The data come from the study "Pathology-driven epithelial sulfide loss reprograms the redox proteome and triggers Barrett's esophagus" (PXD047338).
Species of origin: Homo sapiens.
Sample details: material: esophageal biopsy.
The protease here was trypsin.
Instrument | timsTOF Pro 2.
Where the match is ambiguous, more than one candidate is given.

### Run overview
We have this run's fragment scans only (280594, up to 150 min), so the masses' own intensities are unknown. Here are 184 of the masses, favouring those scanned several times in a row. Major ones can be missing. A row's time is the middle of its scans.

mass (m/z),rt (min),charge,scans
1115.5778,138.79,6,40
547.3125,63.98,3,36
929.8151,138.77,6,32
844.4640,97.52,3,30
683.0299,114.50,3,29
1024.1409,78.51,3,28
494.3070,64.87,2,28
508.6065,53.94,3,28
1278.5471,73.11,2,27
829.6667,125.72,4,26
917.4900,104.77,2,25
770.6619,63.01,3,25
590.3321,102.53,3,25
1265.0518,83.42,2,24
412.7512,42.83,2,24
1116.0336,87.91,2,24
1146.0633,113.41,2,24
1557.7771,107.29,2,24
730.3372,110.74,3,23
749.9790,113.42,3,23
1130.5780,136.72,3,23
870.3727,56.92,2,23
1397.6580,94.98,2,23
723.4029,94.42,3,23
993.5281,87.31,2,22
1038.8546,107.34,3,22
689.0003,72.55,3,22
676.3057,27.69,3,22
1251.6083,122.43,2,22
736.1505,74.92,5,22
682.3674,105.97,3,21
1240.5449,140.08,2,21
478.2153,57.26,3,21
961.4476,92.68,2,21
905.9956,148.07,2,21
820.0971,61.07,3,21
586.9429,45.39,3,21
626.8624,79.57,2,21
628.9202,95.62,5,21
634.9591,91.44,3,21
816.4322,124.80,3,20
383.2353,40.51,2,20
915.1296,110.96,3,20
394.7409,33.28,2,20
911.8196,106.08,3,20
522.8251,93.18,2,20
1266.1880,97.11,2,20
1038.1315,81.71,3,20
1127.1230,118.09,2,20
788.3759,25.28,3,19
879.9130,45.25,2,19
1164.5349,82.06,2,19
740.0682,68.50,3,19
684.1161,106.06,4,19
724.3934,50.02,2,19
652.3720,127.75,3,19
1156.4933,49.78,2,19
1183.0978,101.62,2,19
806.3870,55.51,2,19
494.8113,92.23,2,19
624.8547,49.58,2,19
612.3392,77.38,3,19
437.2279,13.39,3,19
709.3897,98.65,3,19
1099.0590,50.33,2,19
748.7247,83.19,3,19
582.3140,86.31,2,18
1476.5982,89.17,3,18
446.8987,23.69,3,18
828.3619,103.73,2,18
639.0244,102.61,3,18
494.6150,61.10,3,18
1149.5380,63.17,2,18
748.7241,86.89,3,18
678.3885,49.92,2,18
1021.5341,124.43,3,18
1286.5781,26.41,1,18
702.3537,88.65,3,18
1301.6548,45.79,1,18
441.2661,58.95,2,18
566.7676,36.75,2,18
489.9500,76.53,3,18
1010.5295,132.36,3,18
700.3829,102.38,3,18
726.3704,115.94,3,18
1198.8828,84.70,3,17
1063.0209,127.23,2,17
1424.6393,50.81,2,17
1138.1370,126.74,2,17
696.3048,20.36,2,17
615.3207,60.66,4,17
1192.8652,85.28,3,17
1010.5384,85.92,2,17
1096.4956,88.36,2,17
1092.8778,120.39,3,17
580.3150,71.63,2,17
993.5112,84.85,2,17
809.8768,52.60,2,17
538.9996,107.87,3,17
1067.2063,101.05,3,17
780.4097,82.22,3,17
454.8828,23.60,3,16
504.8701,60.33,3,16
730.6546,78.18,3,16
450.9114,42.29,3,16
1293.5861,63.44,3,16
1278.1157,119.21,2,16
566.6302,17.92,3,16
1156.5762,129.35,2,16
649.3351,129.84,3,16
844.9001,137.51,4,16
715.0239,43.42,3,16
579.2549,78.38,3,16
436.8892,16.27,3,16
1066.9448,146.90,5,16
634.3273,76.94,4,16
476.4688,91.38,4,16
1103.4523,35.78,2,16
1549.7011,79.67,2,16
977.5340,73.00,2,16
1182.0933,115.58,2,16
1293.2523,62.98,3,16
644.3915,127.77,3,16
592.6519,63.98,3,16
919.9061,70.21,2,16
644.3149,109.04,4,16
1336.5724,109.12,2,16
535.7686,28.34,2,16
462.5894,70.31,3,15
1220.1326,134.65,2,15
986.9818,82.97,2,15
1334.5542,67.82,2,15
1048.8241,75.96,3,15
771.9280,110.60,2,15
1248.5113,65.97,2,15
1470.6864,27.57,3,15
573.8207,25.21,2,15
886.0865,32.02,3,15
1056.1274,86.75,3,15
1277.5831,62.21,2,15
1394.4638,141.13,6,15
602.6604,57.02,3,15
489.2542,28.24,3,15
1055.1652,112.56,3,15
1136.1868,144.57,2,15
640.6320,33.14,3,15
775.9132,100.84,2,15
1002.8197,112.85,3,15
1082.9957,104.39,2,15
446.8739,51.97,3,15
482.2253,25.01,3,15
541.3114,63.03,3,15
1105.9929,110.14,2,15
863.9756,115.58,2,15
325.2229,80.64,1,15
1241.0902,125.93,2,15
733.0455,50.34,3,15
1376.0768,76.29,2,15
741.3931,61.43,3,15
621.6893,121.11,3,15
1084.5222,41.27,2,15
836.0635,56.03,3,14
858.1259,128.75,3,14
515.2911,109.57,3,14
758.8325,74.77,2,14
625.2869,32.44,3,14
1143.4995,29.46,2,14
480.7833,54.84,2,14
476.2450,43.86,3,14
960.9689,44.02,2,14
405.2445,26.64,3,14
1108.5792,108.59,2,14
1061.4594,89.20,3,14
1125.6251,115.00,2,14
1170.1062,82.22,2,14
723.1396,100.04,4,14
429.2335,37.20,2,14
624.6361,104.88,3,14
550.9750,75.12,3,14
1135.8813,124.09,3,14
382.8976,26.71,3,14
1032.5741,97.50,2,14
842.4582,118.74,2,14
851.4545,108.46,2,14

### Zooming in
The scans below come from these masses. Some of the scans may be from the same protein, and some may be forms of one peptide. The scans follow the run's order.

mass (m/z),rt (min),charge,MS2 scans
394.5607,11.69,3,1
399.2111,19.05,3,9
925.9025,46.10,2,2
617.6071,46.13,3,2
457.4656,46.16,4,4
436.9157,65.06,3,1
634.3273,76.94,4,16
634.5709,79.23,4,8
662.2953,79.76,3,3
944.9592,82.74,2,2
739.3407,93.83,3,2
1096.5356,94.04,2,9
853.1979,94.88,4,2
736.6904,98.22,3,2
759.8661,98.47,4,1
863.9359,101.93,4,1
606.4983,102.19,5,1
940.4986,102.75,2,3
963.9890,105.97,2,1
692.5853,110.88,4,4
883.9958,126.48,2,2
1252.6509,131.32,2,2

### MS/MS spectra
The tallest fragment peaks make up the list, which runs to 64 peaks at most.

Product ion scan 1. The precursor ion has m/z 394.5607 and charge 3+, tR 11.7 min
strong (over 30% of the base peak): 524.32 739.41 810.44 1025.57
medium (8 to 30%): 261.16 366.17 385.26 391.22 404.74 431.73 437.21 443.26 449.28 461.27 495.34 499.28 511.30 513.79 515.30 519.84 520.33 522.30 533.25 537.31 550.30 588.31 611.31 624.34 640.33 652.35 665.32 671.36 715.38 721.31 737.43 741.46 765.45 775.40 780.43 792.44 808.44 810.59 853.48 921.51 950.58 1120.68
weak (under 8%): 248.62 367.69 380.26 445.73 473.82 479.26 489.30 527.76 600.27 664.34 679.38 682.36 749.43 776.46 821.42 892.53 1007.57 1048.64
Match: GVSKAVEHINK
Reliability: near certain
Protein: Alpha-enolase (ENO1, P06733)
Annotated peaks: 261.16: y2; 366.17: int VEH; 437.21: int AVEH; 443.26: b5; 461.27: b9(2+); 479.26: int VEHI; 511.30: y4; 524.32: b6-18; 640.33: y5; 671.36: b7; 739.41: y6; 780.43: a8; 792.44: y7-18; 808.44: b8; 810.44: y7; 921.51: b9; 1007.57: y9-18; 1025.57: y9

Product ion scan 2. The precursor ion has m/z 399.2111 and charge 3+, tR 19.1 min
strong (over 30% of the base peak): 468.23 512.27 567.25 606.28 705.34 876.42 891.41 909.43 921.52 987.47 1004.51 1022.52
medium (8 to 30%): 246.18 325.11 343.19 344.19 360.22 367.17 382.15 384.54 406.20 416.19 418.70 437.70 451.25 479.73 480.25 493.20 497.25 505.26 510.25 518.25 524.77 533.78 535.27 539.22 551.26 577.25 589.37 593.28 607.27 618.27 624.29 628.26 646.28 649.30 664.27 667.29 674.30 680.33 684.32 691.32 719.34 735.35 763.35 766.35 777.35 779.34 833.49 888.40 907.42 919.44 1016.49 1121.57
Match: no peptide assigned

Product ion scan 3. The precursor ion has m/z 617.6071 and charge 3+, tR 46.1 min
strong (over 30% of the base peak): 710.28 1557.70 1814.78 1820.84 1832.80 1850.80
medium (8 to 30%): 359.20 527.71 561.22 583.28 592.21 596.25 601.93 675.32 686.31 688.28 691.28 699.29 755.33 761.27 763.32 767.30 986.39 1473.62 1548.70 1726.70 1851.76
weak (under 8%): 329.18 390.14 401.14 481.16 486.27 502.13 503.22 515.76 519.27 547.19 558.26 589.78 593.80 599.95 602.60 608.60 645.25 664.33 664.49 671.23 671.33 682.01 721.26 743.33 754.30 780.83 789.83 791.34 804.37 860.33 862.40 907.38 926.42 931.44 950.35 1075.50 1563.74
Match: SGKYDLDFKSPDDPSR with an aluminium ion in place of three protons (+23.958 Da); the site is not settled
Reliability: toss-up
Protein: Alpha-enolase (ENO1, P06733), if the peptide is right
Annotated peaks: 359.20: y3; 515.76: y9-18(2+); 686.31: y6; 688.28: b6; 699.29: y12-18(2+); 755.33: y7-18; 780.83: y13-18(2+); 789.83: y13(2+)

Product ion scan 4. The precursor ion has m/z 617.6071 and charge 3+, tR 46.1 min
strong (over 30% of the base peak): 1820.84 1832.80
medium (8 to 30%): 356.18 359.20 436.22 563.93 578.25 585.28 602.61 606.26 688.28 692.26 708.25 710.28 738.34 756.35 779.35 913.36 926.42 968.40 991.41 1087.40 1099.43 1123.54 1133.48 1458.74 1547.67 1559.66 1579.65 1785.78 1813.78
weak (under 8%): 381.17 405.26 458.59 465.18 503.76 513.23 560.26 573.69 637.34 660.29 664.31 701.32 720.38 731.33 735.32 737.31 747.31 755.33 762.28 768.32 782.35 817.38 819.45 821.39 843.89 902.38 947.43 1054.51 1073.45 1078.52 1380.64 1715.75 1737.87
Match: SGKYDLDFKSPDDPSR with an aluminium ion in place of three protons (+23.958 Da); the site is not settled
Reliability: toss-up
Protein: Alpha-enolase (ENO1, P06733), if the peptide is right
Annotated peaks: 359.20: y3; 436.22: b4; 692.26: y6-18; 710.28: y6; 779.35: b7; 926.42: b8; 1054.51: b9; 1123.54: b10-18

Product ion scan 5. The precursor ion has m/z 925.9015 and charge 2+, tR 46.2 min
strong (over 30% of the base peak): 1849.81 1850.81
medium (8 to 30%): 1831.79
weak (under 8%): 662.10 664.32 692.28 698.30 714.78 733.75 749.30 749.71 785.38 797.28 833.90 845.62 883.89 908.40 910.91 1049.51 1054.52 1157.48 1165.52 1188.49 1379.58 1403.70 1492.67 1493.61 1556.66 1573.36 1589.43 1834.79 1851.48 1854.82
Match: unidentified

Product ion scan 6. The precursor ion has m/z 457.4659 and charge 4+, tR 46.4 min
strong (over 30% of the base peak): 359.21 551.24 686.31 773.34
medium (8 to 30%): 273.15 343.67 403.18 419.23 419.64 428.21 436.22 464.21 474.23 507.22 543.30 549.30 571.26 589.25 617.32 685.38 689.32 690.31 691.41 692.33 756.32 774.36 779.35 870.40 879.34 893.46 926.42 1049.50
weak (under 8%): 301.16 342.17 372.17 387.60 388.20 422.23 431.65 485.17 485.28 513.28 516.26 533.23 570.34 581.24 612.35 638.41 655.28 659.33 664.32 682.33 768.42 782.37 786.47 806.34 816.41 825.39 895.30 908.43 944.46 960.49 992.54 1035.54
Match: SGKYDLDFKSPDDPSR
Reliability: near certain
Protein: Alpha-enolase (ENO1, P06733)
Annotated peaks: 273.15: b3; 342.17: y3-17; 359.21: y3; 428.21: int KSPD; 436.22: b4; 464.21: int GKYD; 474.23: y4; 533.23: b5-18; 551.24: b5; 589.25: y5; 664.32: b6; 686.31: y6; 756.32: y7-17; 773.34: y7; 774.36: b14-18(2+); 779.35: b7; 870.40: y15(2+); 926.42: b8

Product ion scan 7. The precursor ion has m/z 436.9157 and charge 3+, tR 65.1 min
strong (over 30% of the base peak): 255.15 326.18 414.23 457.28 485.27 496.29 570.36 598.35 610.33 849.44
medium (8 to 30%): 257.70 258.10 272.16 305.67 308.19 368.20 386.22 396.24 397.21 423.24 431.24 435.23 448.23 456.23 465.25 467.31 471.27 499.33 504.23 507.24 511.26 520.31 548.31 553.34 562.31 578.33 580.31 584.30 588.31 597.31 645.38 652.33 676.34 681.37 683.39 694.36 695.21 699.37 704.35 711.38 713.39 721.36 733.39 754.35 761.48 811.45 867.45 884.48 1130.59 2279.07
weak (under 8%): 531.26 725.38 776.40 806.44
Match: KVADALTNAVAHV
Reliability: near certain
Protein: Hemoglobin subunit alpha (HBA1, P69905) (or a close relative)
Annotated peaks: 255.15: y2; 305.67: y6(2+); 326.18: y3; 397.21: b4-17; 414.23: b4; 431.24: precursor-17(3+); 457.28: a5; 485.27: b5; 496.29: y5; 570.36: a6; 598.35: b6; 610.33: y6; 694.36: y7-17; 711.38: y7; 806.44: y8-18; 867.45: b9-17; 884.48: b9

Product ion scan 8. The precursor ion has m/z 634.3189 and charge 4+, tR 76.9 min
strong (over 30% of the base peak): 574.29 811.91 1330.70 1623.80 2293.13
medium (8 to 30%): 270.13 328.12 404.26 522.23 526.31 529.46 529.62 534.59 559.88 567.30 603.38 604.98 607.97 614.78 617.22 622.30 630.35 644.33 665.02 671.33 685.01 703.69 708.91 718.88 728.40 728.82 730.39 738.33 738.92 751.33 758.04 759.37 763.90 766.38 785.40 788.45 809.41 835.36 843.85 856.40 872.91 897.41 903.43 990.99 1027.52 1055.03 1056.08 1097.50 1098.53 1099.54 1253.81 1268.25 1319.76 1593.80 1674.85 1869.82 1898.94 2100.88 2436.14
Match: AAVPSGASTGIYEALELRDNDKTR
Reliability: very likely
Protein: Alpha-enolase (ENO1, P06733)
Annotated peaks: 404.26: y3; 703.69: y19(3+); 811.91: y13(2+); 990.99: y17(2+); 1055.03: y19(2+); 1098.53: y20(2+); 1330.70: y11; 2293.13: y21

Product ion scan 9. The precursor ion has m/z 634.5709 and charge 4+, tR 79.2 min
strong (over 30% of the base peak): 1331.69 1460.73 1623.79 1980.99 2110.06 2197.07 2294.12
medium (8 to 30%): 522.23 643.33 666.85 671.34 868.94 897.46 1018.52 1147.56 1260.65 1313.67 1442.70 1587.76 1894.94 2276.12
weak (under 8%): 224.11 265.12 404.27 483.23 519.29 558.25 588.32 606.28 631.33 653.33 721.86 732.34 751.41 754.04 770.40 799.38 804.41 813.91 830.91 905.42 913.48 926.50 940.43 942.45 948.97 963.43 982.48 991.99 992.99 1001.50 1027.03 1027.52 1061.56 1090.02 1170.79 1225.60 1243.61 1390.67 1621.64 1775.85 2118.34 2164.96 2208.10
Match: AAVPSGASTGIYEALELRDN(deam)DKTR
Reliability: very likely
Protein: Alpha-enolase (ENO1, P06733)
Annotated peaks: 519.29: y4; 721.86: y12-18(2+); 754.04: b22(3+); 799.38: b10; 868.94: y14(2+); 897.46: y15(2+); 982.48: y17-18(2+); 1001.50: y8-17; 1018.52: y8; 1027.03: y18(2+); 1090.02: y20-18(2+); 1147.56: y9; 1243.61: y10-17; 1260.65: y10; 1313.67: y11-18; 1331.69: y11; 1442.70: y12-18; 1460.73: y12; 1623.79: y13; 1894.94: y16; 2110.06: y19; 2197.07: y20; 2276.12: y21-18; 2294.12: y21

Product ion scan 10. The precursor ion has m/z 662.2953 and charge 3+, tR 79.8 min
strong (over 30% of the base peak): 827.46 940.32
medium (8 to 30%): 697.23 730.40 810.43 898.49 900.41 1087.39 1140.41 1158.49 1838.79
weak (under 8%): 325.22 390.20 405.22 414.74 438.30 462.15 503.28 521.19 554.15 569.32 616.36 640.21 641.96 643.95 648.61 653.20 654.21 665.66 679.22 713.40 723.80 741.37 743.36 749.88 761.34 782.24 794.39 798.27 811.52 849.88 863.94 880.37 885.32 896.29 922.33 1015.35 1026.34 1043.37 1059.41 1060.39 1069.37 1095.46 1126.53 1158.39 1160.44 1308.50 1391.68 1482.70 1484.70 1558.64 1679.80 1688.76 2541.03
Match: DATNVGDEGGFAPNILENK plus an aluminium ion in place of three protons (+23.958 Da), site not determined
Reliability: very likely
Protein: Alpha-enolase (ENO1, P06733)
Annotated peaks: 390.20: y3; 503.28: y4; 616.36: y5; 679.22: b7-18; 697.23: b7; 730.40: y6; 810.43: y7-17; 827.46: y7; 898.49: y8; 940.32: b10; 1069.37: b11-18; 1087.39: b11; 1140.41: b12-18; 1838.79: b18

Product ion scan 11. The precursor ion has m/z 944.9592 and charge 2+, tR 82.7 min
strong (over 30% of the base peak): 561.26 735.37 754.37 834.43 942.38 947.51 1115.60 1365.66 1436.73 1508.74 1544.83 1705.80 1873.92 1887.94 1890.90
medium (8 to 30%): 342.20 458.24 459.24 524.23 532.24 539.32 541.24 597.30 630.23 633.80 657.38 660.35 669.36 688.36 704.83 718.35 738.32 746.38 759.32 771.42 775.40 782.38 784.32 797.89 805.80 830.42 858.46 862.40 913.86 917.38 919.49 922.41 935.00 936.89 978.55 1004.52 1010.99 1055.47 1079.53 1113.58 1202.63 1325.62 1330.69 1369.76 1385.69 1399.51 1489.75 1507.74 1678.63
Match: AGYTDKVVIGM(ox)DVAASEF
Reliability: near certain
Protein: Alpha-enolase (ENO1, P06733)
Annotated peaks: 524.23: y5; 633.80: b12(2+); 718.35: b7-17; 735.37: b7; 738.32: y7; 754.37: b15(2+); 797.89: b16(2+); 834.43: b8; 862.40: b17(2+); 942.38: y9; 947.51: b9; 1004.52: b10; 1055.47: y10; 1365.66: b13; 1436.73: b14; 1489.75: b15-18; 1507.74: b15; 1705.80: b17-18

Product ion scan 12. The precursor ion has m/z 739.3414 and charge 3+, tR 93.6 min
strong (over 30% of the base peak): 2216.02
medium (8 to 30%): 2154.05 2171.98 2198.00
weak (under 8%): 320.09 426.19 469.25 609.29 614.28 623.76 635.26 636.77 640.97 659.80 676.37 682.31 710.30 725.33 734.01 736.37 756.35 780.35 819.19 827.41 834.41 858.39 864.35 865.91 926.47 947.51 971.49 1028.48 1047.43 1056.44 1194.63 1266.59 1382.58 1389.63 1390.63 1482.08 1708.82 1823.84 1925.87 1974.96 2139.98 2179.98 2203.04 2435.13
Match: AGYTDKVVIGM(ox)DVAASEFFR with an aluminium ion in place of three protons (+23.958 Da) (unlocalised)
Reliability: toss-up
Protein: Alpha-enolase (ENO1, P06733), if the peptide is right
Annotated peaks: 469.25: y3; 635.26: y11(2+); 636.77: b12-18(2+); 827.41: y7; 926.47: y8; 947.51: b9; 1382.58: y12; 1389.63: b13; 1390.63: b13+i; 1708.82: y15; 1823.84: y16; 2216.02: precursor

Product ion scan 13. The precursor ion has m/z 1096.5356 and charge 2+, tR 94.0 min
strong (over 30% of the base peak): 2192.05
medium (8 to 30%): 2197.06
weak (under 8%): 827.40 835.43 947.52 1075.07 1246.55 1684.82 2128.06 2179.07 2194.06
Match: AGYTDKVVIGM(ox)DVAASEFFR
Reliability: toss-up
Protein: Alpha-enolase (ENO1, P06733), if the peptide is right
Annotated peaks: 827.40: y7; 947.52: b9

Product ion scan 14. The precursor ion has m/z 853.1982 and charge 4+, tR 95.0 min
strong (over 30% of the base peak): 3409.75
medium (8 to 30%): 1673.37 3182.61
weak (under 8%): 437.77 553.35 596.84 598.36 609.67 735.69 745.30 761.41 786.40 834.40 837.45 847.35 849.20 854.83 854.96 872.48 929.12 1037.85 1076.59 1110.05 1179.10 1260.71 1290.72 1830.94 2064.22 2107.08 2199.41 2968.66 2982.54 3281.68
Match: KVADALTNAVAHVDDM(ox)PNALSALSDLHAHKLR
Reliability: very likely
Protein: Hemoglobin subunit alpha (HBA1, P69905) (or a close relative)
Annotated peaks: 437.77: y7(2+); 553.35: y4; 598.36: b6; 834.40: b16(2+); 1037.85: y29(3+); 1076.59: y9; 1110.05: y20(2+); 1260.71: y11; 1290.72: b13; 3182.61: y30; 3281.68: y31; 3409.75: precursor

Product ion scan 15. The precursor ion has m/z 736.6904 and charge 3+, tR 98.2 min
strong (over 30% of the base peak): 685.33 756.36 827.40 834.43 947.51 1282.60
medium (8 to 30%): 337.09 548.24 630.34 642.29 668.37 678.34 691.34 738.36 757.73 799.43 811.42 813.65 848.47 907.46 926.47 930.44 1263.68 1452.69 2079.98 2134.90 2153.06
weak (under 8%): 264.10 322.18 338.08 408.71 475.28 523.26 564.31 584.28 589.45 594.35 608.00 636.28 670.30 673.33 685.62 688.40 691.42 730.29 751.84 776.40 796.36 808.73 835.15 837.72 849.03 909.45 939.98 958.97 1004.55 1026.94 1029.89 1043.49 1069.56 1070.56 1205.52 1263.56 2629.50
Match: AGYTDKVVIGM(diox)DVAASEFFR
Reliability: very likely
Protein: Alpha-enolase (ENO1, P06733)
Annotated peaks: 322.18: y2; 408.71: b8-18(2+); 584.28: b11(2+); 685.33: y5; 691.34: b13(2+); 738.36: y6-18; 756.36: y6; 827.40: y7; 834.43: b8; 909.45: y8-17; 926.47: y8; 947.51: b9; 958.97: y17(2+); 1004.55: b10; 1282.60: b12; 1452.69: b14; 2079.98: y18

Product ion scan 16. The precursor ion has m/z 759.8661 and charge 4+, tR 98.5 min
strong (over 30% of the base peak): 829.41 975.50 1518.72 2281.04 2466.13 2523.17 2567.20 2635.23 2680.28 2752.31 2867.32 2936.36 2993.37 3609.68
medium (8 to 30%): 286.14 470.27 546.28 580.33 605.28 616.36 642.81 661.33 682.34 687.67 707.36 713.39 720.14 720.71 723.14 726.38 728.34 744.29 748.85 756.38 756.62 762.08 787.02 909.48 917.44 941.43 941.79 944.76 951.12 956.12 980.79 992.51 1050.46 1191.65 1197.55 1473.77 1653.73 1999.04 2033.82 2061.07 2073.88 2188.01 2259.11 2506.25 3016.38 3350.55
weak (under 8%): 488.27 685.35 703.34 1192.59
Match: VADALTNAVAHVDDM(ox)PNALSALSDLHAHK, carrying an aluminium ion in place of three protons (+23.958 Da) at an undetermined site
Reliability: long shot
Protein: Hemoglobin subunit alpha (HBA1, P69905) (or a close relative), if the peptide is right
Annotated peaks: 286.14: b3; 685.35: b7; 756.38: b8; 909.48: b10-17; 956.12: y27(3+); 1050.46: b21-17(2+); 1191.65: y11; 1473.77: y14; 1518.72: precursor(2+); 2281.04: y21; 2466.13: y23; 2567.20: y24; 2680.28: y25

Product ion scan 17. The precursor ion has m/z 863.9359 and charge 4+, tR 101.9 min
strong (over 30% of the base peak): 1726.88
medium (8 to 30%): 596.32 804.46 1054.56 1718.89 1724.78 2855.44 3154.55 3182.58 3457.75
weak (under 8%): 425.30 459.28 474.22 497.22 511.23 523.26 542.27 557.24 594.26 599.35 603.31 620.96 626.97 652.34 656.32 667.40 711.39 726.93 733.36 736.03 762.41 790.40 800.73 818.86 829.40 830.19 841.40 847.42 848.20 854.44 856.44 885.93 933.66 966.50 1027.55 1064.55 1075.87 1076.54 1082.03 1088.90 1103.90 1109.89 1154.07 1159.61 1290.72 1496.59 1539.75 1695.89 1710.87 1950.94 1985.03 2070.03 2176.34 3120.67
Match: KVADALTNAVAHVDDM(ox)PNALSALSDLHAHK(carb)LR
Reliability: long shot
Protein: Hemoglobin subunit alpha (HBA1, P69905) (or a close relative), if the peptide is right
Annotated peaks: 459.28: y7(2+); 596.32: b12(2+); 626.97: b18(3+); 667.40: y5; 804.46: y6; 1075.87: y30(3+); 1082.03: y19(2+); 1290.72: b13; 1726.88: precursor(2+); 2855.44: y26; 3154.55: y29

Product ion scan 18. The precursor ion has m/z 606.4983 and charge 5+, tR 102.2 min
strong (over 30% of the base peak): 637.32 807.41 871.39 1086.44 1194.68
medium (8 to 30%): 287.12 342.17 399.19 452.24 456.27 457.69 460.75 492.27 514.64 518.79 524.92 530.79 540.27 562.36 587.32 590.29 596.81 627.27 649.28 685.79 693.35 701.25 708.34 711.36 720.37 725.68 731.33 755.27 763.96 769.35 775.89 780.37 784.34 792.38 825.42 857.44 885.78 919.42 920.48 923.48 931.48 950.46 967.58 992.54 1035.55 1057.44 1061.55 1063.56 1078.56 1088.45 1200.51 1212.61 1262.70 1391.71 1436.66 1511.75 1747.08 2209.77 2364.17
Match: VADALTNAVAH(ox)VDDM(ox)PNALSALSDLHAHK
Reliability: long shot
Lower-ranked matches: VADALTNAVAHVDDM(ox)P(ox)NALSALSDLHAHK [long shot]
These differ only in where the modification sits.
Protein: Hemoglobin subunit alpha (HBA1, P69905) (or a close relative), if the peptide is right
Annotated peaks (best match): 452.24: y8-17(2+); 460.75: y8(2+); 492.27: y4; 540.27: b11(2+); 587.32: y11-18(2+); 720.37: y6; 769.35: b15-18(2+); 807.41: y7; 919.42: b18(2+); 920.48: y8; 1061.55: b11-18; 1078.56: y10; 1262.70: y12

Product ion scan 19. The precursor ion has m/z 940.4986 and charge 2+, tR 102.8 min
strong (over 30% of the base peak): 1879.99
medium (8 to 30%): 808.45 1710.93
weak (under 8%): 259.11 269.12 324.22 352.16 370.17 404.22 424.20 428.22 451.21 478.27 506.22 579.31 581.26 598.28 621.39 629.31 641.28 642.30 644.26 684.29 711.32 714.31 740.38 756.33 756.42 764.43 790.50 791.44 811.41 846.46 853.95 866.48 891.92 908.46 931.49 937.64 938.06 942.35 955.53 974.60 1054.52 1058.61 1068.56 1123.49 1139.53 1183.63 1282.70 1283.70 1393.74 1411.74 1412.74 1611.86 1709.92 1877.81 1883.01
Match: GNPTVEVDLFTSKGLFR
Reliability: very likely
Protein: Alpha-enolase (ENO1, P06733)
Annotated peaks: 269.12: b3; 352.16: b4-18; 370.17: b4; 478.27: y8(2+); 581.26: b6-17; 598.28: b6; 791.44: y7-17; 808.45: y7; 846.46: y15-17(2+); 931.49: precursor-18(2+); 955.53: y8; 1054.52: b10-18; 1183.63: y10; 1282.70: y11; 1283.70: y11+i; 1393.74: y12-18; 1411.74: y12; 1412.74: y12+i; 1611.86: y14

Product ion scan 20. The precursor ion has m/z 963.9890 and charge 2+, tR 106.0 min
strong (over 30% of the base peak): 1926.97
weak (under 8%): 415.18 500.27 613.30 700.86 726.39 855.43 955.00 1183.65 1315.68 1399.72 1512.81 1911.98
Match: ALDDISESIKELQFYR
Reliability: very likely
Protein: Oligoribonuclease, mitochondrial (REXO2, Q9Y3B8)
Annotated peaks: 415.18: b4; 613.30: y4; 726.39: y5; 855.43: y6; 955.00: precursor-18(2+); 1183.65: y9; 1399.72: y11; 1512.81: y12; 1926.97: precursor

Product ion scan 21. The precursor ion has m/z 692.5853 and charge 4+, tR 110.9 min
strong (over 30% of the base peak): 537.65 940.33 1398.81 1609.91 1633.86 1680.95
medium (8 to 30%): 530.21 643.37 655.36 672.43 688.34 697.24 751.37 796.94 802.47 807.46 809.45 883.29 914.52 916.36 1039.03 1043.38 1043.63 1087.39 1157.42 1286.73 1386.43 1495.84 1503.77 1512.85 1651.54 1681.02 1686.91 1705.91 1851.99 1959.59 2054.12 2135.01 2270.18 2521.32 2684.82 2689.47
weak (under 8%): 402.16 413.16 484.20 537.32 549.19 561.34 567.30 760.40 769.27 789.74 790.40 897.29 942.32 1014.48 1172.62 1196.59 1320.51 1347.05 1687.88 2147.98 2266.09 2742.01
Match: DATNVGDEGGFAPNILENKEGLELLK plus an aluminium ion in place of three protons (+23.958 Da), site not determined
Reliability: toss-up
Protein: Alpha-enolase (ENO1, P06733), if the peptide is right
Annotated peaks: 402.16: b4; 484.20: b5-17; 537.32: y14(3+); 643.37: y11(2+); 672.43: y6; 688.34: precursor-17(4+); 697.24: b7; 796.94: y14-17(2+); 883.29: b9; 914.52: y16(2+); 940.33: b10; 1043.63: y9; 1087.39: b11; 1398.81: y12; 1495.84: y13-17; 1512.85: y13; 1609.91: y14; 1680.95: y15; 2054.12: y19-17

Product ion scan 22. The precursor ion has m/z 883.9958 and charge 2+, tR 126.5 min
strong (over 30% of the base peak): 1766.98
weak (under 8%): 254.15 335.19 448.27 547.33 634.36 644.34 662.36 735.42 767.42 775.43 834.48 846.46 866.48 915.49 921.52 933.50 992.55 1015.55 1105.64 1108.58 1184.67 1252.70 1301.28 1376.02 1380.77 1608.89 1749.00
Match: ASLDKFLASVSTVLTSK
Reliability: near certain
Protein: Hemoglobin subunit alpha (HBA1, P69905) (or a close relative)
Annotated peaks: 254.15: b3-18; 335.19: y3; 448.27: y4; 644.34: b6-18; 735.42: y7; 767.42: b15(2+); 775.43: b7; 834.48: y8; 846.46: b8; 915.49: b9-18; 921.52: y9; 933.50: b9; 992.55: y10; 1015.55: b10-17; 1105.64: y11; 1252.70: y12; 1608.89: y15; 1766.98: precursor

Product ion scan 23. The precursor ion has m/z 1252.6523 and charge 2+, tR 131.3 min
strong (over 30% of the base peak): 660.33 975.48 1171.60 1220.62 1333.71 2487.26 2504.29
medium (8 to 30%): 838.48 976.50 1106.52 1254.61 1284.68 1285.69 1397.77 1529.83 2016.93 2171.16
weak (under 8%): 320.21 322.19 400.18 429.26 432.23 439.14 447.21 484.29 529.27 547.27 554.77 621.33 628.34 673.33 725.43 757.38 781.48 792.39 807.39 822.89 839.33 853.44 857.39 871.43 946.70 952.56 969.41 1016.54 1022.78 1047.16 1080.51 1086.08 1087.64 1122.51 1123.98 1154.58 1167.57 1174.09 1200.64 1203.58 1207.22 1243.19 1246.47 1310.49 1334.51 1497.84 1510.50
Match: HIADLAGNSEVILPVPAFNVINGGS
Reliability: very likely
Protein: Alpha-enolase (ENO1, P06733)
Annotated peaks: 322.19: b3; 447.21: y5; 621.33: b6; 660.33: y7; 792.39: b8; 807.39: y8; 975.48: y10; 1086.08: b21(2+); 1154.58: y12-17; 1171.60: y12; 1203.58: b12-17; 1220.62: b12; 1284.68: y13; 1285.69: y13+i; 1333.71: b13; 1397.77: y14; 1529.83: b15; 2171.16: b21; 2504.29: precursor

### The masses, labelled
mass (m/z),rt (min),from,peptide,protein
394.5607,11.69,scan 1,GVSKAVEHINK,ENO1
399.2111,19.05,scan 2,unassigned,-
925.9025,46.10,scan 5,unassigned,-
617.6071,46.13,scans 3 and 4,"SGKYDLDFKSPDDPSR and an aluminium ion in place of three protons (+23.958 Da), position not fixed by the fragments (only a guess)","ENO1, if the peptide is right"
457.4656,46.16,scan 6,SGKYDLDFKSPDDPSR,ENO1
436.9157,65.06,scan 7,KVADALTNAVAHV,HBA1 (or a close relative)
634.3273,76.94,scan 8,AAVPSGASTGIYEALELRDNDKTR,ENO1
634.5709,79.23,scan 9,AAVPSGASTGIYEALELRDN(deam)DKTR,ENO1
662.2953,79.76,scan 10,DATNVGDEGGFAPNILENK with an aluminium ion in place of three protons (+23.958 Da) (unlocalised),ENO1
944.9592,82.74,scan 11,AGYTDKVVIGM(ox)DVAASEF,ENO1
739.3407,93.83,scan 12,"AGYTDKVVIGM(ox)DVAASEFFR plus an aluminium ion in place of three protons (+23.958 Da), site not determined (only a guess)","ENO1, if the peptide is right"
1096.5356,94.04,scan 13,AGYTDKVVIGM(ox)DVAASEFFR (uncertain),"ENO1, if the peptide is right"
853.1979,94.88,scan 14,KVADALTNAVAHVDDM(ox)PNALSALSDLHAHKLR,HBA1 (or a close relative)
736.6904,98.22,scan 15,AGYTDKVVIGM(diox)DVAASEFFR,ENO1
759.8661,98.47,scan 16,"VADALTNAVAHVDDM(ox)PNALSALSDLHAHK and an aluminium ion in place of three protons (+23.958 Da), position not fixed by the fragments (only a guess)","HBA1 (or a close relative), if the peptide is right"
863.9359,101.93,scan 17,KVADALTNAVAHVDDM(ox)PNALSALSDLHAHK(carb)LR (only a guess),"HBA1 (or a close relative), if the peptide is right"
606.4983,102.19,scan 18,VADALTNAVAH(ox)VDDM(ox)PNALSALSDLHAHK (only a guess),"HBA1 (or a close relative), if the peptide is right"
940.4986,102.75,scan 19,GNPTVEVDLFTSKGLFR,ENO1
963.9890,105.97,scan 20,ALDDISESIKELQFYR,REXO2
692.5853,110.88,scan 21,"DATNVGDEGGFAPNILENKEGLELLK, carrying an aluminium ion in place of three protons (+23.958 Da) at an undetermined site (only a guess)","ENO1, if the peptide is right"
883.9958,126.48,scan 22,ASLDKFLASVSTVLTSK,HBA1 (or a close relative)
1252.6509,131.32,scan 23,HIADLAGNSEVILPVPAFNVINGGS,ENO1

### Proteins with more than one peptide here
- Scans 1, 6, 8, 9, 10, 11, 15, 19 and 23: 8 peptides of Alpha-enolase (ENO1, P06733). These scans cover residues 16-56, 61-71, 133-157, 203-221 and 234-269 of its 434 residues. Scans 3, 4, 12, 13 and 21 may belong here too.
- Scans 7, 14 and 22: 3 peptides of Hemoglobin subunit alpha (HBA1, P69905). These scans cover residues 62-93 and 124-140 of its 142 residues. Scans 16, 17 and 18 may belong here too.